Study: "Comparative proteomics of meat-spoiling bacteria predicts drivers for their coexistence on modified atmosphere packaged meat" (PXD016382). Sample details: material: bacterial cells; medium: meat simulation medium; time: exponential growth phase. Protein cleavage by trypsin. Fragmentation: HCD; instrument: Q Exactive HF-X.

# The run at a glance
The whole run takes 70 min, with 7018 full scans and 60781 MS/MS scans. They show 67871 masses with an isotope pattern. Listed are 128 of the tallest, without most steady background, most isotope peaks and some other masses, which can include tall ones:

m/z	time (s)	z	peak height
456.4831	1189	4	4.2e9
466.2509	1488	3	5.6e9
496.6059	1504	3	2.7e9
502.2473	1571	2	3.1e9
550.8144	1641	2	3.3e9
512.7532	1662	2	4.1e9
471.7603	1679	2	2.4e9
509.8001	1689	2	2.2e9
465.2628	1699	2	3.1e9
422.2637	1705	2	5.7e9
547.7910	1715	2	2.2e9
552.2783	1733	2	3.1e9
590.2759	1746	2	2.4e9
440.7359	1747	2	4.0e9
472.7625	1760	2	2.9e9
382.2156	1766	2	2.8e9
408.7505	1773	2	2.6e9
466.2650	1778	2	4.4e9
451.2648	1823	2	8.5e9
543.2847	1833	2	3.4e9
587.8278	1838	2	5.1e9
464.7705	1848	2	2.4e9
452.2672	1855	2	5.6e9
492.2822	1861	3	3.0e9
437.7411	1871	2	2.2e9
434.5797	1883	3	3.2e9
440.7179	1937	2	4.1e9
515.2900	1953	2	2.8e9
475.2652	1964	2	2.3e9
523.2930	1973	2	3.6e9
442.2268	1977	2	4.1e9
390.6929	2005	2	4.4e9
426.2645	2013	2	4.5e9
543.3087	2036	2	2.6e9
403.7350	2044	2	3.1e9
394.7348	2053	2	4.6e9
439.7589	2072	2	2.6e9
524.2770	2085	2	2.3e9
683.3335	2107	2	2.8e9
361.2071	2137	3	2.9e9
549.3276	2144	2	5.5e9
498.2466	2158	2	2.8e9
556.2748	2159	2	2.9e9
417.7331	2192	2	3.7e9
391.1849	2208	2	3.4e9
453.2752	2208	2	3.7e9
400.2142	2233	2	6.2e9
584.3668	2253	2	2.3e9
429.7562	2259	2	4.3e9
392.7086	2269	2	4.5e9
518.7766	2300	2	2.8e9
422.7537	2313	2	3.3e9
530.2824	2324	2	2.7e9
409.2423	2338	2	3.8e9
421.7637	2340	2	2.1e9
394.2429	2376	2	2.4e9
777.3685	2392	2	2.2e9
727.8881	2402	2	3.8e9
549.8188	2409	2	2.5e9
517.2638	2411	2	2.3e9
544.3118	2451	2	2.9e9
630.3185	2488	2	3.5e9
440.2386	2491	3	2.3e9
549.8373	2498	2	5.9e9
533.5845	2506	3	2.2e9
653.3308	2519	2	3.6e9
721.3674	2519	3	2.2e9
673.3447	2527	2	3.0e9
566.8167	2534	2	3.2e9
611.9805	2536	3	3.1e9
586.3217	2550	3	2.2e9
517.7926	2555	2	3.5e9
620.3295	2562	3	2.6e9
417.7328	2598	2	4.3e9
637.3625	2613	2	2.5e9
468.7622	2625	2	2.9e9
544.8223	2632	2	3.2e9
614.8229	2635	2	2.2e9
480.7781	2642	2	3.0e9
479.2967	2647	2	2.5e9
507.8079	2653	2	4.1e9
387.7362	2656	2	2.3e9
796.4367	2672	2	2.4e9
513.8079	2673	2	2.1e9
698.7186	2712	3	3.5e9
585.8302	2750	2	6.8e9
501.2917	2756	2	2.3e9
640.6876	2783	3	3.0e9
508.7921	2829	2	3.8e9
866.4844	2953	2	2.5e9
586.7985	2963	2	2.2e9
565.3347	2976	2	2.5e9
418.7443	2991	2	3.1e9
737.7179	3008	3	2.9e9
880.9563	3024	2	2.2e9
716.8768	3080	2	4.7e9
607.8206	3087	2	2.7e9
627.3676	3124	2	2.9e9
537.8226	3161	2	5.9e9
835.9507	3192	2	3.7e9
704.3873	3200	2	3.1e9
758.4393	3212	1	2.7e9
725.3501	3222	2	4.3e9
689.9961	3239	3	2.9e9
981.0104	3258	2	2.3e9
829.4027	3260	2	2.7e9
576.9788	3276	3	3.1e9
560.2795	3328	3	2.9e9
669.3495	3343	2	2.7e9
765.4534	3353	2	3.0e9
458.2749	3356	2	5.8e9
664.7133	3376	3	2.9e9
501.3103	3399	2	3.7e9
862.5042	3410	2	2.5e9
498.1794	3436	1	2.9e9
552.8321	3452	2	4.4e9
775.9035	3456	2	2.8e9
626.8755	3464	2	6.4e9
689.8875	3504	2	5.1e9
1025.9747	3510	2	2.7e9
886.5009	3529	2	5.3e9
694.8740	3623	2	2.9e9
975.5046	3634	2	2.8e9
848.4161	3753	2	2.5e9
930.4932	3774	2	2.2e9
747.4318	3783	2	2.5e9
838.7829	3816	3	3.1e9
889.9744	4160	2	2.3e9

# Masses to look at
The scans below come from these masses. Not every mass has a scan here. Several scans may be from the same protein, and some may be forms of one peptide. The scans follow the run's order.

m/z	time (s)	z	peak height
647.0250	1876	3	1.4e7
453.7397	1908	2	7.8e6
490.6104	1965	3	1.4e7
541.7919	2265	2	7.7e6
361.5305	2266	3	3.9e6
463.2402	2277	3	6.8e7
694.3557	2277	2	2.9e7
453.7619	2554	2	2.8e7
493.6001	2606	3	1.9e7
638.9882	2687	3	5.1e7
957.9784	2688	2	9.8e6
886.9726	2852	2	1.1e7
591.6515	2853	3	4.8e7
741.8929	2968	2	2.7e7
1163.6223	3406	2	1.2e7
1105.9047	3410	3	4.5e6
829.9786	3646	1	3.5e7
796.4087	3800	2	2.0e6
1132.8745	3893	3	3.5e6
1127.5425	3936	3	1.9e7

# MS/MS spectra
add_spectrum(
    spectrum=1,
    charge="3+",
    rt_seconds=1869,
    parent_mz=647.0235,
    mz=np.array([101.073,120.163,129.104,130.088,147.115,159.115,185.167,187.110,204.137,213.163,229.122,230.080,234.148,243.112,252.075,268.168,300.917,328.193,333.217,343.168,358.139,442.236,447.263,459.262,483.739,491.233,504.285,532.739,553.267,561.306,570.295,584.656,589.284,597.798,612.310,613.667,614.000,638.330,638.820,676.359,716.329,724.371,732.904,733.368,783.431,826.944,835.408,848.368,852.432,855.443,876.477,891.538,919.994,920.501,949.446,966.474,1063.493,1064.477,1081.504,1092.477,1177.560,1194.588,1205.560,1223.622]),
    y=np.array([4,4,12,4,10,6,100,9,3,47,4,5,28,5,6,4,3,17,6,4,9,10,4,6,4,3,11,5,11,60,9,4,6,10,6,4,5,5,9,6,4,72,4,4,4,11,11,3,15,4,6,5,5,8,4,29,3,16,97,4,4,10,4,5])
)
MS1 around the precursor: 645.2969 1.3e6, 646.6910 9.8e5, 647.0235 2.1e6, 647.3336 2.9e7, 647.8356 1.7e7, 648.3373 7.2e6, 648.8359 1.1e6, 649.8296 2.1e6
Interpreted peaks:
- y1-H2O, 129.104
- y1-NH3, 130.088
- y1, 147.115
- a2, 159.115
- b2, 187.110
- y2, 204.137
- b3-H2O, 268.168
- y17^3, 584.656
- y12^2, 612.310
- y18^3, 613.667
- y18^3 iso1, 614.000
- y13^2, 676.359
- y14^2, 732.904
- y15^2, 783.431
- y16^2, 826.944
- y8, 855.443
- y17^2, 876.477
- y18^2, 919.994
- y18^2 iso1, 920.501
- y12, 1223.622
Proposed sequence: VSVSTIKPSPSPDRGPEGK at M+1
Estimated confidence: 99%
Other possibilities: -
Protein: Ribonuclease R (rnr, A0AB35FX91)

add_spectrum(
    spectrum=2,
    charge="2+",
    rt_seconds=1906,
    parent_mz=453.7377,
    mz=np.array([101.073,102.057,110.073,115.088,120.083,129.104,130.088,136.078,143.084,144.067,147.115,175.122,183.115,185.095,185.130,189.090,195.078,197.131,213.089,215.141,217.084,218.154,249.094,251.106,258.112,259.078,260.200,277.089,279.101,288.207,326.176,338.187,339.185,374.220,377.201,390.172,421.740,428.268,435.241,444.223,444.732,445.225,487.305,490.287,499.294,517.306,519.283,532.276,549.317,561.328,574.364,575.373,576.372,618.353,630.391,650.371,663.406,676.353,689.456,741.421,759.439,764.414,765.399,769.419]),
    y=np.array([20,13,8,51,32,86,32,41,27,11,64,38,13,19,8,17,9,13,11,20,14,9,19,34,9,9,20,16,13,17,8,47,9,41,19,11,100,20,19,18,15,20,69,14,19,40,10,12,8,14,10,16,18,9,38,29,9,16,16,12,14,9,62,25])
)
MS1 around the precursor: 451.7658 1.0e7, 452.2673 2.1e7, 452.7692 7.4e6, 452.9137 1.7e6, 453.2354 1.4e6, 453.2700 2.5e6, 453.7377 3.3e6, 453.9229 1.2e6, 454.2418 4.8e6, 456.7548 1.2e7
Interpreted peaks:
- imm. Q, 101.073
- imm. E, 102.057
- y1-H2O, 129.104
- y1-NH3, 130.088
- y1, 147.115
- b2-CH4SO, 213.089
- a2, 249.094
- b2-H2O, 259.078
- y2, 260.200
- b2, 277.089
- b3-CH4SO, 326.176
- b3, 390.172
- parent-CH4SO^2, 421.740
- parent-H2O^2, 444.732
- parent-NH3^2, 445.225
- y4-H2O, 499.294
- y4, 517.306
- y5, 630.391
- y6-H2O, 741.421
- y6, 759.439
Proposed sequence: M[+15.9949]EIEQLK
Estimated confidence: 98%
Other possibilities: -
Protein: Ribonuclease R (rnr, A0AB35FX91)

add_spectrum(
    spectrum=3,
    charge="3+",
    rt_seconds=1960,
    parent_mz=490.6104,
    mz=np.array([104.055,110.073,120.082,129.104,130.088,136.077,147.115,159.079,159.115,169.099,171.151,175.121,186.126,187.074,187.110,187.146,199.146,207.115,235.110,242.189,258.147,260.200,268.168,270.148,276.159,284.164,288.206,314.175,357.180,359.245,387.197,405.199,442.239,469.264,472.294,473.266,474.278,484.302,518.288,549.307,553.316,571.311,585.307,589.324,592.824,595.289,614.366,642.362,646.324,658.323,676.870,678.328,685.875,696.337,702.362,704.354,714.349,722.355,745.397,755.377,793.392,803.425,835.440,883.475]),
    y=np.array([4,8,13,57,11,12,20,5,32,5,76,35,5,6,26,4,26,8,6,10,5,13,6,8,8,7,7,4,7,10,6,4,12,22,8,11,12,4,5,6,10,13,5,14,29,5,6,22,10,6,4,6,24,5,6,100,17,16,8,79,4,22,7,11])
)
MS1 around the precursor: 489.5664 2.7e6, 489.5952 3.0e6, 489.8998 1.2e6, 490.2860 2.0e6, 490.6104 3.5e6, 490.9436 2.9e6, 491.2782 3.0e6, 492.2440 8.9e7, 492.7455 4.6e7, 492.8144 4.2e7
Interpreted peaks:
- a2, 159.115
- b2-H2O, 169.099
- y1, 175.121
- b2, 187.110
- b3-H2O, 268.168
- y8^2, 442.239
- y10^2, 549.307
- y11^2, 592.824
- y12^2, 642.362
- y6, 658.323
- y13-H2O^2, 676.870
- y13^2, 685.875
- y7, 755.377
- y8, 883.475
Proposed sequence: VSVSTIKPSPSPDR
Estimated confidence: 99%
Other possibilities: -
Protein: Ribonuclease R (rnr, A0AB35FX91)

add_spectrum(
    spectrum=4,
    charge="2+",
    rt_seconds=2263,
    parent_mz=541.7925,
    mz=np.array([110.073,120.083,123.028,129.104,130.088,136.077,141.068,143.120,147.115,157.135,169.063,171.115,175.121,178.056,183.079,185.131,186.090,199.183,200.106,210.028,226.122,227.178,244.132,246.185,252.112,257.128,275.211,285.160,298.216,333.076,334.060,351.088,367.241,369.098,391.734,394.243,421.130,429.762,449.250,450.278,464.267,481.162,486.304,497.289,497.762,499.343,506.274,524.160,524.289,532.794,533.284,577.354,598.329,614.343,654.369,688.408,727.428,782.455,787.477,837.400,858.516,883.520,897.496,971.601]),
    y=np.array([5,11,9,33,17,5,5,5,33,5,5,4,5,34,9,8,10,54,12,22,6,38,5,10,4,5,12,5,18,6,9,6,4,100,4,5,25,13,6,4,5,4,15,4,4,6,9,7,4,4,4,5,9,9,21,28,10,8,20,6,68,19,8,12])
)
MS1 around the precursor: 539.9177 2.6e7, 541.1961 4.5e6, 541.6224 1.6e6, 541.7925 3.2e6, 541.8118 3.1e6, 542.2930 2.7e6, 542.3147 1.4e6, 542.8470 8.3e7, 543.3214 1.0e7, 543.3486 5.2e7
Interpreted peaks:
- imm. F, 120.083
- y1-H2O, 129.104
- y1-NH3, 130.088
- y1, 147.115
- b2-NH3, 169.063
- b2, 186.090
- y2, 246.185
- y7^2, 391.734
- y8^2, 449.250
- y4, 450.278
- y9-NH3^2, 497.762
- y9^2, 506.274
- parent-NH3^2, 533.284
- y6, 654.369
- b8, 837.400
- y8, 897.496
Proposed sequence: ANDKGFGFVK
Estimated confidence: 99%
Other possibilities: -
Protein: Ribonuclease R (rnr, A0AB35FX91)

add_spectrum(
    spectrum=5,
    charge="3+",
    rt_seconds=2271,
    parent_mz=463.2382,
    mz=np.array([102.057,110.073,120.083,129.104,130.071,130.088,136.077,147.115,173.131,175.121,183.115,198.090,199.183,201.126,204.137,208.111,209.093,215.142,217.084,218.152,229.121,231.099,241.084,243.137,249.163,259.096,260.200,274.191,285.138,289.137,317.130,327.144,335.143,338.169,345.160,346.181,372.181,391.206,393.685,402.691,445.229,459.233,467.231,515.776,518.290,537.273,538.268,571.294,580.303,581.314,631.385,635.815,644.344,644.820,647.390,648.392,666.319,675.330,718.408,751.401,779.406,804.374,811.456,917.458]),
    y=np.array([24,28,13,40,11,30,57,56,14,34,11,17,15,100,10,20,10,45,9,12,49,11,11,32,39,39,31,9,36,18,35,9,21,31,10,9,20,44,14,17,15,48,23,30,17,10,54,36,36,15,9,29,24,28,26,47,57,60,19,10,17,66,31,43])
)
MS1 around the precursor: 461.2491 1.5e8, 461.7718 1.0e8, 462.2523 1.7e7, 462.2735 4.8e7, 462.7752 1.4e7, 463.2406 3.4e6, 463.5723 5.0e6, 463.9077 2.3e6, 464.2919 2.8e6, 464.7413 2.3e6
Interpreted peaks:
- imm. E, 102.057
- imm. H, 110.073
- imm. Y, 136.077
- y1, 175.121
- a2, 201.126
- int(EI-CO), 215.142
- b2, 229.121
- int(EE-CO), 231.099
- int(EE-H2O), 241.084
- int(EI), 243.137
- int(EE), 259.096
- y5^2, 338.169
- int(EEI), 372.181
- y6-H2O^2, 393.685
- y6^2, 402.691
- y7^2, 459.233
- y3, 467.231
- y8^2, 515.776
- y4, 538.268
- y9-H2O^2, 571.294
- y9^2, 580.303
- y10-H2O^2, 635.815
- y10^2, 644.820
- y5, 675.330
- y6, 804.374
- y7, 917.458
Proposed sequence: VEEIIEHAYER
Estimated confidence: 99%
Other possibilities: -
Protein: Ribonuclease R (rnr, A0AB35FX91)

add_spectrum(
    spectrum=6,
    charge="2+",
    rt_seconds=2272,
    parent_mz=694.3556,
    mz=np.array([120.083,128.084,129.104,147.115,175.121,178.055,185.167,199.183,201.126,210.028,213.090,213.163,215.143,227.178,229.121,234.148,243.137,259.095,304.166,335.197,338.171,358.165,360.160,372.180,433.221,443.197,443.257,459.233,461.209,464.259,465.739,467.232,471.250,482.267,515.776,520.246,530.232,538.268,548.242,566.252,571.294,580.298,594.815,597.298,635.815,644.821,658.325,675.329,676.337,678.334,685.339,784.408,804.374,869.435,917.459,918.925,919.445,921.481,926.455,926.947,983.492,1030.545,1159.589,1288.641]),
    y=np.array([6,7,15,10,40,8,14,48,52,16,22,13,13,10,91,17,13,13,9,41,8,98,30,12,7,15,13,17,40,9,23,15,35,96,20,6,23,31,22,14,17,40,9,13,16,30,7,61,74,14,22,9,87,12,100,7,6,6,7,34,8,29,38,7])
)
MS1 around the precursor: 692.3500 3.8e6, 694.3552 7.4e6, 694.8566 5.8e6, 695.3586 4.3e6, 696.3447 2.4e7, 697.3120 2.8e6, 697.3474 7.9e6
The same neutral mass as scan 5, in a different charge state and at about the same time. Recurring here: scan 5's y5, y5^2, y6, y7, y7^2, y8^2, y9^2 and y10^2.
Interpreted peaks:
- y1, 175.121
- int(II-CO), 199.183
- a2, 201.126
- int(EI-CO), 215.143
- int(II), 227.178
- b2, 229.121
- int(EI), 243.137
- int(EE), 259.095
- y2, 304.166
- y5^2, 338.171
- b3, 358.165
- int(EEI), 372.180
- a4, 443.257
- y7^2, 459.233
- y3, 467.232
- b4, 471.250
- y8^2, 515.776
- y4, 538.268
- y9-H2O^2, 571.294
- y9^2, 580.298
- y10-H2O^2, 635.815
- y10^2, 644.821
- y5, 675.329
- y6, 804.374
- y7, 917.459
- b8, 921.481
- y8, 1030.545
- y9, 1159.589
- y10, 1288.641
Proposed sequence: VEEIIEHAYER
Estimated confidence: 99%
Other possibilities: -
Protein: Ribonuclease R (rnr, A0AB35FX91)

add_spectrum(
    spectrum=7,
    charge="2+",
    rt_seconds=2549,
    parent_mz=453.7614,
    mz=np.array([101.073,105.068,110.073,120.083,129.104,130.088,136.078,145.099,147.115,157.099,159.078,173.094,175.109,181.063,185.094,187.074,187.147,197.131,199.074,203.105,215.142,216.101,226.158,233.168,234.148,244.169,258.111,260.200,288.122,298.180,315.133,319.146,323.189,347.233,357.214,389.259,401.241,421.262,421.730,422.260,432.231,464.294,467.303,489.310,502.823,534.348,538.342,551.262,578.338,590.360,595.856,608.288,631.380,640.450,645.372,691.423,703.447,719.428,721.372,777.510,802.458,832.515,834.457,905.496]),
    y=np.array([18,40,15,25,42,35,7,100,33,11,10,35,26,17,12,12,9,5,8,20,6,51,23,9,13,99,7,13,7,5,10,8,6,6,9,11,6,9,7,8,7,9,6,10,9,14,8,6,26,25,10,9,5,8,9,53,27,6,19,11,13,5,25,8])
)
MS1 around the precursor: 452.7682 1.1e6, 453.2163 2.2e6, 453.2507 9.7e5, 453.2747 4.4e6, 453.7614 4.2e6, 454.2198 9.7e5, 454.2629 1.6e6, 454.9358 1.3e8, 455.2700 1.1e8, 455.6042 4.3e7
Interpreted peaks:
- imm. Q, 101.073
- imm. F, 120.083
- y1-H2O, 129.104
- y1-NH3, 130.088
- y1, 147.115
- b2-NH3, 199.074
- b2, 216.101
- y2, 260.200
- int(NGF), 319.146
- y3-H2O, 389.259
- int(INGF), 432.231
- y4, 464.294
- y5, 578.338
- y6, 691.423
- y7-NH3, 802.458
Proposed sequence: SQINGFLK
Estimated confidence: 98%
Other possibilities: -
Protein: Ribonuclease R (rnr, A0AB35FX91)
Probable second peptide in the scan: TTLTAAISK (2+), giving b2 203.105, y2 234.148, y3 347.233, y5 489.310, y6 590.360, y7 703.447

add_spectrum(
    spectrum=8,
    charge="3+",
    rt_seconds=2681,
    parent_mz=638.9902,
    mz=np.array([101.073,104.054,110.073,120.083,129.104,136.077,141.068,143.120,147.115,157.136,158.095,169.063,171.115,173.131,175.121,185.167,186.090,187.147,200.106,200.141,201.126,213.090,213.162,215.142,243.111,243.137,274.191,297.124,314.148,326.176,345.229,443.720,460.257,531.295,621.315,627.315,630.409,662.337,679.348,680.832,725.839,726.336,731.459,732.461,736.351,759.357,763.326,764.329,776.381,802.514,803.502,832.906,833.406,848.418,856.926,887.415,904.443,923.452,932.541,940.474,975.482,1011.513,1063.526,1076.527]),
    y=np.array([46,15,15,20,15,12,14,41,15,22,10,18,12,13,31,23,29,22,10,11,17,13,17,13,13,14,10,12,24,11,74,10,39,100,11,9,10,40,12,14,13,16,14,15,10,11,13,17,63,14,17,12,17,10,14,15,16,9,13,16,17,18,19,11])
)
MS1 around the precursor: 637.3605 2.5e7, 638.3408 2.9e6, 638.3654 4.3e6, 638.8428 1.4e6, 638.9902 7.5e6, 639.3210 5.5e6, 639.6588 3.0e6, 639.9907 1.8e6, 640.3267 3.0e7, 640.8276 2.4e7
Interpreted peaks:
- imm. Q, 101.073
- imm. M, 104.054
- imm. H, 110.073
- imm. F, 120.083
- int(GL-CO), 143.120
- a2, 158.095
- b2-NH3, 169.063
- int(GL), 171.115
- y1, 175.121
- b2, 186.090
- int(AQ), 200.106
- int(NQ), 243.111
- b3-NH3, 297.124
- b3, 314.148
- y3, 345.229
- y8-H2O^2, 443.720
- y4, 460.257
- y5, 531.295
- b11^2, 627.315
- y6, 662.337
- y12^2, 680.832
- y13-NH3^2, 736.351
- y7-NH3, 759.357
- y7, 776.381
- y15-NH3^2, 856.926
- y8-NH3, 887.415
- y8, 904.443
- b8-NH3, 923.452
- b8, 940.474
- y9, 975.482
- b9, 1011.513
- y10, 1076.527
Proposed sequence: ANQLQHFTAQNMADGLR
Estimated confidence: 99%
Other possibilities: -
Protein: Ribonuclease R (rnr, A0AB35FX91)

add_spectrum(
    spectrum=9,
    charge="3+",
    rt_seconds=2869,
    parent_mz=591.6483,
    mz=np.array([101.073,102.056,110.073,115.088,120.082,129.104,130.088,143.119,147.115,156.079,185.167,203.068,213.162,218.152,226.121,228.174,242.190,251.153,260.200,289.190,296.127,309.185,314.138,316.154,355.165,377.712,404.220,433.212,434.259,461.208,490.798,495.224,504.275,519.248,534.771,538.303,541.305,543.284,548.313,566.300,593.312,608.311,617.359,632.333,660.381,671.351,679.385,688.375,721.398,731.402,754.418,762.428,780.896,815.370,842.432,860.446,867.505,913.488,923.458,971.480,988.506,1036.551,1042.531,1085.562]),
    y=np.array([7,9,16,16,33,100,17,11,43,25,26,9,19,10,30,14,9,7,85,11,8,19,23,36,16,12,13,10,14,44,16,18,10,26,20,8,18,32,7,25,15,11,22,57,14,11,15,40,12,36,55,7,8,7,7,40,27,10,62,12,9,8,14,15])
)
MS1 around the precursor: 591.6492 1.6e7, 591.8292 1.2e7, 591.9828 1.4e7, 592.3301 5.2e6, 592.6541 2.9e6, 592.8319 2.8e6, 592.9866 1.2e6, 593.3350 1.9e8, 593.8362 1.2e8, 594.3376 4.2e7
Interpreted peaks:
- imm. Q, 101.073
- imm. E, 102.056
- imm. F, 120.082
- y1-H2O, 129.104
- y1-NH3, 130.088
- y1, 147.115
- y2, 218.152
- b2, 228.174
- y3, 289.190
- int(PSE-H2O), 296.127
- int(PSE), 314.138
- int(PQE), 355.165
- y4, 404.220
- int(PSEF), 461.208
- y5, 519.248
- y10-NH3^2, 534.771
- b5, 541.305
- y10^2, 543.284
- y11-NH3^2, 608.311
- y6, 632.333
- a6, 660.381
- b6-NH3, 671.351
- b6, 688.375
- y7, 731.402
- y8-H2O, 842.432
- y8, 860.446
- b8, 913.488
- y9-NH3, 971.480
- y9, 988.506
- b9, 1042.531
- y10, 1085.562
Proposed sequence: KVPSEFPQEVLDDAAK
Estimated confidence: 99%
Other possibilities: -
Protein: Ribonuclease R (rnr, A0AB35FX91)

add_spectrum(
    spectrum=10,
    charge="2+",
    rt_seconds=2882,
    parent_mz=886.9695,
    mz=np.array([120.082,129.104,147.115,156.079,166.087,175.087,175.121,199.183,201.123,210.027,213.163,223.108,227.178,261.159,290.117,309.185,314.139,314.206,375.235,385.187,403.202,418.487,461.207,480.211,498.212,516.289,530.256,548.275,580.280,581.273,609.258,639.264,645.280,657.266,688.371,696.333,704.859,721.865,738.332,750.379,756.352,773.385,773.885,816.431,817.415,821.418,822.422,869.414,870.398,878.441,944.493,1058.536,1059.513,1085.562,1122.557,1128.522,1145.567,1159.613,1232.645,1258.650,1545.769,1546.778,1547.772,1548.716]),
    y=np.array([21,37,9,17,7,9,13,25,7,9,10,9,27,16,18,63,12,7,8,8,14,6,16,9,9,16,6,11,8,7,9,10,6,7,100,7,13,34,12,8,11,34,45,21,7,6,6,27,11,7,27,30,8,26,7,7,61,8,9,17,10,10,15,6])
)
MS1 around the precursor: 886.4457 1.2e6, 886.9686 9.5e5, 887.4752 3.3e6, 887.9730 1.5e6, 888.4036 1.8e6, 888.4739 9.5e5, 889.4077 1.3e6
Same neutral mass as scan 9, in a different charge state and at about the same time. The peaks in common include scan 9's b6, y1 and y10.
Interpreted peaks:
- imm. F, 120.082
- y1-H2O, 129.104
- y1, 147.115
- y2-NH3, 201.123
- int(PSE), 314.139
- int(PSEF), 461.207
- b6, 688.371
- y14^2, 773.385
- y14^2 iso1, 773.885
- y10, 1085.562
- y14, 1545.769
- y14 iso1, 1546.778
- y14 iso2, 1547.772
Proposed sequence: KVPSEFPQEVLDDAAK
Estimated confidence: 60%
Other possibilities: -
Protein: Ribonuclease R (rnr, A0AB35FX91), if the peptide is right

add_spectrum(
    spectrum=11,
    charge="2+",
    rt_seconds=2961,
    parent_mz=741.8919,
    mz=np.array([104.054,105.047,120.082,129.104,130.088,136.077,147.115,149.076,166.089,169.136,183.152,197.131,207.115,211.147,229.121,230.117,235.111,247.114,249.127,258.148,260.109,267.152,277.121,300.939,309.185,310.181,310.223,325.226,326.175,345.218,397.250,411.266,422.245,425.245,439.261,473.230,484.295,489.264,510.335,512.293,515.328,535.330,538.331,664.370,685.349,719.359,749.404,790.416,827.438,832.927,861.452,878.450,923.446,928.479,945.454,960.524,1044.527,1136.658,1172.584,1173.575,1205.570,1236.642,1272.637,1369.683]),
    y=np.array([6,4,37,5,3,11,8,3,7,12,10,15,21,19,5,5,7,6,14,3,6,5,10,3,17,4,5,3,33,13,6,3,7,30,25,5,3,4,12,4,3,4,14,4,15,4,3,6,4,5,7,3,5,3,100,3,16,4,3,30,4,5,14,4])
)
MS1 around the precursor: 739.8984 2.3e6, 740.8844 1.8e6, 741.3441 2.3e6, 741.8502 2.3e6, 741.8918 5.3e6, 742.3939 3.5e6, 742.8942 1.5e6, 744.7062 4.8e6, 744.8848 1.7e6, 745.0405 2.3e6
Interpreted peaks:
- a2, 183.152
- b2, 211.147
- int(PVE), 326.175
- a4, 411.266
- int(PVEV), 425.245
- b4, 439.261
- y8^2, 473.230
- y4, 489.264
- a5, 510.335
- b5, 538.331
- y12^2, 685.349
- y6, 719.359
- y8, 945.454
- y9, 1044.527
- y10, 1173.575
- y11, 1272.637
- y12, 1369.683
Proposed sequence: IPVEVPETEWAGR
Estimated confidence: 99%
Other possibilities: -
Protein: Ribonuclease R (rnr, A0AB35FX91)

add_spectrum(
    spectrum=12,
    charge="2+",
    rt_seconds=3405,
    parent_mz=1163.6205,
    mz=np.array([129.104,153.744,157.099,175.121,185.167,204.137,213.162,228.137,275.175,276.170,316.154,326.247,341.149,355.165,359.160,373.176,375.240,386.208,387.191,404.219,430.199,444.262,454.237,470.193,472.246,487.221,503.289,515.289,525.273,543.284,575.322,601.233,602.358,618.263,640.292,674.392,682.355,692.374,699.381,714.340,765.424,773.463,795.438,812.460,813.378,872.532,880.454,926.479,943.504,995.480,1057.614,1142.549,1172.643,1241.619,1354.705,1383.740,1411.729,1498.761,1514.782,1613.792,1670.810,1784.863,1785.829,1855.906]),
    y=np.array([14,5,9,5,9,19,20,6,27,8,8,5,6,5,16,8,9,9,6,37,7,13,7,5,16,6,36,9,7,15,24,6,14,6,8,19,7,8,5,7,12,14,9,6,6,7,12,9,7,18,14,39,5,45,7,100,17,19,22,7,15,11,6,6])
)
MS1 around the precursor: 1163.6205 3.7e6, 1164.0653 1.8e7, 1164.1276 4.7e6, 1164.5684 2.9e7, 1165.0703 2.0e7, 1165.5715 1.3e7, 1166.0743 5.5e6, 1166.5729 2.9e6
Interpreted peaks:
- y1, 175.121
- a2, 185.167
- b2, 213.162
- y2, 276.170
- b3, 326.247
- int(SN[+0.9840]GL), 373.176
- y3, 375.240
- int(INSN[+0.9840]), 430.199
- y5, 575.322
- y6, 674.392
- b7-NH3, 682.355
- y13^2, 692.374
- b7, 699.381
- y7, 773.463
- b8-NH3, 795.438
- b8, 812.460
- y8, 872.532
- b9-NH3, 926.479
- b9, 943.504
- y10, 1057.614
- y11, 1172.643
- y13, 1383.740
- y14, 1514.782
Proposed sequence: VLINSN[+0.9840]GLMPNDGQVVVAEVTR
Estimated confidence: 60%
Other possibilities: VLIN[+0.9840]SNGLMPNDGQVVVAEVTR (35%)
The peaks do not settle the modification site.
Protein: Ribonuclease R (rnr, A0AB35FX91)

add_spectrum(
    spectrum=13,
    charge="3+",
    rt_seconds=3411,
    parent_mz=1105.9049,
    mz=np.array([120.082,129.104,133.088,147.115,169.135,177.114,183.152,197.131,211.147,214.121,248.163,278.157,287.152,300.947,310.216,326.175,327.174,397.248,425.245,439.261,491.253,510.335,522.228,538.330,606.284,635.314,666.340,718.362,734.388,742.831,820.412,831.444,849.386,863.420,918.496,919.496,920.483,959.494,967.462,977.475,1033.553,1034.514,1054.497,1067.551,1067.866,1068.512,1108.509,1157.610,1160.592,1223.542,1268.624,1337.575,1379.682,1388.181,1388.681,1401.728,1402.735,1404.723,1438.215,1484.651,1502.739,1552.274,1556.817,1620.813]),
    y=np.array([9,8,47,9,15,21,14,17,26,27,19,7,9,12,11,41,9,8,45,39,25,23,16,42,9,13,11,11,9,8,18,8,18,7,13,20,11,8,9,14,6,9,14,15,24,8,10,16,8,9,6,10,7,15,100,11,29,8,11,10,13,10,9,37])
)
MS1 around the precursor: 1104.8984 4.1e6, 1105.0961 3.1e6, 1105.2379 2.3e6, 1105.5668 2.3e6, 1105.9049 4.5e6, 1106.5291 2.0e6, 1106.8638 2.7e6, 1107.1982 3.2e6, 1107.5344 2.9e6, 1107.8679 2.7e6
Interpreted peaks:
- y1-H2O, 129.104
- y1, 147.115
- a2, 183.152
- b2, 211.147
- y2, 248.163
- b3, 310.216
- int(PVE), 326.175
- int(PVEV), 425.245
- b4, 439.261
- y5, 491.253
- a5, 510.335
- b5, 538.330
- y6, 606.284
- y8, 820.412
- y20^2, 1067.551
- y21^2, 1160.592
- y25-H2O^2, 1379.682
- y25^2, 1388.681
- y26^2, 1438.215
- y27^2, 1502.739
- y28^2, 1552.274
Proposed sequence: IPVEVPETEWAGREDITEQ[+0.9840]TLVTIDGADTK at M+2
Estimated confidence: 90%
Other possibilities: -
Protein: Ribonuclease R (rnr, A0AB35FX91)

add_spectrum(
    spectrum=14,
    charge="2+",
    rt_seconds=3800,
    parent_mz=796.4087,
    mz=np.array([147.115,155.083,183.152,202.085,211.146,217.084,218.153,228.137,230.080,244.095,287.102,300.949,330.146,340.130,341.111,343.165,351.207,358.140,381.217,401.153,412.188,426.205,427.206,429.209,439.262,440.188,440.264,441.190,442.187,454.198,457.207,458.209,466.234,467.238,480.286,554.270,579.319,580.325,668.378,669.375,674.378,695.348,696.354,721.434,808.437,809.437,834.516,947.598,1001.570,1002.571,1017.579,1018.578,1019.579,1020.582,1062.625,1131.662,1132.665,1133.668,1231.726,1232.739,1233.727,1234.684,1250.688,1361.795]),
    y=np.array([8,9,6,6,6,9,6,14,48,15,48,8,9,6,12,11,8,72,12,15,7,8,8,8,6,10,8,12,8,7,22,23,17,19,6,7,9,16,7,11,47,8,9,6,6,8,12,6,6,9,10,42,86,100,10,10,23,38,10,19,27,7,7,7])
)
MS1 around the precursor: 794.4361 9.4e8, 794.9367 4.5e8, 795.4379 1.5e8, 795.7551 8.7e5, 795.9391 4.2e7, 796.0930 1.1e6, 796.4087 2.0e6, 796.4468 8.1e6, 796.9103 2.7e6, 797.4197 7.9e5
Interpreted peaks:
- y1, 147.115
- a2, 217.084
- y2, 218.153
- y3, 381.217
- y4, 480.286
- y12^2, 674.378
- y6, 721.434
- y7, 834.516
- y8, 947.598
- y9, 1062.625
- y11, 1250.688
Proposed sequence: DEPGMDILQIVYAK
Estimated confidence: 90%
Other possibilities: -
Protein: Ribonuclease R (rnr, A0AB35FX91)

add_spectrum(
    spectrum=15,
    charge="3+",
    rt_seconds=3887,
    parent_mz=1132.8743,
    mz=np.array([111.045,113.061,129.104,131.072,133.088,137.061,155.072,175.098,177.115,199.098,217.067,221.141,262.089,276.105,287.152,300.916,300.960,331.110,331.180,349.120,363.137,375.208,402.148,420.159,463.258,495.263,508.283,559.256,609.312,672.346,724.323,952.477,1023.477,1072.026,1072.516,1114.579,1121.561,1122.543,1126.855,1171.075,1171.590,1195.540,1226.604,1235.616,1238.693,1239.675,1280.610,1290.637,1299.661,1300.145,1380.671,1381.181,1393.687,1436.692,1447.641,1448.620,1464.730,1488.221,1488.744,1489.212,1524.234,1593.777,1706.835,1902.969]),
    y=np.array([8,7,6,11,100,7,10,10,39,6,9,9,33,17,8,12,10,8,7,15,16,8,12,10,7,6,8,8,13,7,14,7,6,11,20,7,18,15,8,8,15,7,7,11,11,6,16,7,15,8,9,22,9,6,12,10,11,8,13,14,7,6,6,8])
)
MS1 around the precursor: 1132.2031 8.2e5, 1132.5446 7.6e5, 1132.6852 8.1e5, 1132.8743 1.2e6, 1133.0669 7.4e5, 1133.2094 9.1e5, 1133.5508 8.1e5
Interpreted peaks:
- y1-H2O, 129.104
- b2, 262.089
- b3-H2O, 331.110
- b3, 349.120
- b4-H2O, 402.148
- b4, 420.159
- y4, 495.263
- y5, 609.312
- y6, 724.323
- y9, 1023.477
- y20^2, 1072.026
- y21^2, 1121.561
- y22^2, 1171.075
- y11, 1195.540
- y23-NH3^2, 1226.604
- y24-NH3^2, 1290.637
- y25^2, 1380.671
- y25^2 iso1, 1381.181
- y13, 1447.641
- y27^2, 1488.221
Proposed sequence: M[+15.9949]NSASQYQQVVNALNALVHDGDALDDNGQYK at M+2
Estimated confidence: 70%
Other possibilities: M[+15.9949]NSASQYQQ[+0.9840]VVNALNALVHDGDALDDNGQYK at M+1 (5%); M[+15.9949]NSASQYQQVVN[+0.9840]ALNALVHDGDALDDNGQYK at M+1 (5%); M[+15.9949]NSASQYQQVVNALN[+0.9840]ALVHDGDALDDNGQYK at M+1 (5%)
The 1 Da shift has two readings: isotope or deamidation.
Protein: Ribonuclease R (rnr, A0AB35FX91)

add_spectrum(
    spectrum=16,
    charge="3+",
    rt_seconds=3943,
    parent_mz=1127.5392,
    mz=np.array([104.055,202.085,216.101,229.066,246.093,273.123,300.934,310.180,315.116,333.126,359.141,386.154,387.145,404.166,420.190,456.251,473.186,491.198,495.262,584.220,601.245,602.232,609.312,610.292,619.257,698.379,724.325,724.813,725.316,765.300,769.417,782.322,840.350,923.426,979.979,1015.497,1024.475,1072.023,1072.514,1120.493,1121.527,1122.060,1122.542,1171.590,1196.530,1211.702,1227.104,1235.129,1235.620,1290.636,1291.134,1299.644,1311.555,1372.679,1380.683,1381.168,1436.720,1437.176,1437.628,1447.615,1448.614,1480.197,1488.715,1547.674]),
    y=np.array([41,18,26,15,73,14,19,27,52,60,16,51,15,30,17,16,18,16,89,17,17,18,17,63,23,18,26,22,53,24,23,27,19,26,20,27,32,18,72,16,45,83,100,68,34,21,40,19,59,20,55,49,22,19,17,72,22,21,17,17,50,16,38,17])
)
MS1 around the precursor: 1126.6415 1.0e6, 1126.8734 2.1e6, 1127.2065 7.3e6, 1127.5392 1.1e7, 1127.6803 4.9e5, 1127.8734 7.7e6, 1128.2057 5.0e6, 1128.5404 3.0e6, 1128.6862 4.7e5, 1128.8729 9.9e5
Interpreted peaks:
- imm. M, 104.055
- int(NS), 202.085
- int(SQ), 216.101
- b2-NH3, 229.066
- b2, 246.093
- int(NSA), 273.123
- y2, 310.180
- b3-H2O, 315.116
- b3, 333.126
- b4-H2O, 386.154
- b4-NH3, 387.145
- b4, 404.166
- b5-H2O, 473.186
- b5, 491.198
- y4, 495.262
- b6-H2O, 601.245
- b6-NH3, 602.232
- y5, 610.292
- b6, 619.257
- y13^2, 724.813
- y6, 725.316
- b7-NH3, 765.300
- b7, 782.322
- y7, 840.350
- y17^2, 923.426
- y18^2, 979.979
- y19^2, 1015.497
- y9, 1024.475
- y20^2, 1072.514
- b10-NH3, 1120.493
- parent-NH3^3, 1121.527
- y21^2, 1122.060
- y22^2, 1171.590
- y11, 1196.530
- y23-NH3^2, 1227.104
- y23^2, 1235.620
- y24-H2O^2, 1290.636
- y24-NH3^2, 1291.134
- y24^2, 1299.644
- y12, 1311.555
- y25-NH3^2, 1372.679
- y25^2, 1381.168
- y26-NH3^2, 1436.720
- y13, 1448.614
- y27-NH3^2, 1480.197
- y27^2, 1488.715
- y14, 1547.674
Proposed sequence: MNSASQYQQVVNALNALVHDGDALDDN[+0.9840]GQYK at M+1
Estimated confidence: 90%
Other possibilities: -
Protein: Ribonuclease R (rnr, A0AB35FX91)

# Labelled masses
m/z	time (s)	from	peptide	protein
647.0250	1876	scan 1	VSVSTIKPSPSPDRGPEGK at M+1	rnr
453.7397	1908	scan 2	M[+15.9949]EIEQLK	rnr
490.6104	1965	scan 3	VSVSTIKPSPSPDR	rnr
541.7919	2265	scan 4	ANDKGFGFVK	rnr
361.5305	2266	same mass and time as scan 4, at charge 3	ANDKGFGFVK	rnr
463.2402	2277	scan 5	VEEIIEHAYER	rnr
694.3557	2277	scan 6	VEEIIEHAYER	rnr
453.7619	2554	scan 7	SQINGFLK	rnr
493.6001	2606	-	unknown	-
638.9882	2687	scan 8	ANQLQHFTAQNMADGLR	rnr
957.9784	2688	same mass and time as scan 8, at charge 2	ANQLQHFTAQNMADGLR	rnr
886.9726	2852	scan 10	KVPSEFPQEVLDDAAK (uncertain)	rnr, if the peptide is right
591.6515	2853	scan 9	KVPSEFPQEVLDDAAK	rnr
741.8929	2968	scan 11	IPVEVPETEWAGR	rnr
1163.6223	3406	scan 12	VLINSN[+0.9840]GLMPNDGQVVVAEVTR (site uncertain)	rnr
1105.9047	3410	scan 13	IPVEVPETEWAGREDITEQ[+0.9840]TLVTIDGADTK at M+2	rnr
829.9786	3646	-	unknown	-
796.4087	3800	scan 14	DEPGMDILQIVYAK	rnr
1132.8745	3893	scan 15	M[+15.9949]NSASQYQQVVNALNALVHDGDALDDNGQYK at M+2 (uncertain)	rnr
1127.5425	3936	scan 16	MNSASQYQQVVNALNALVHDGDALDDN[+0.9840]GQYK at M+1	rnr

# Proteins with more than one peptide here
- Scans 1, 2, 3, 4, 5, 6, 7, 8, 9, 11, 12, 13, 14, 15 and 16: 13 peptides of Ribonuclease R (rnr, A0AB35FX91). These scans cover residues 1-63, 77-86, 110-139, 169-190 and 212-271 of its 774 residues. Scan 10 may belong here too.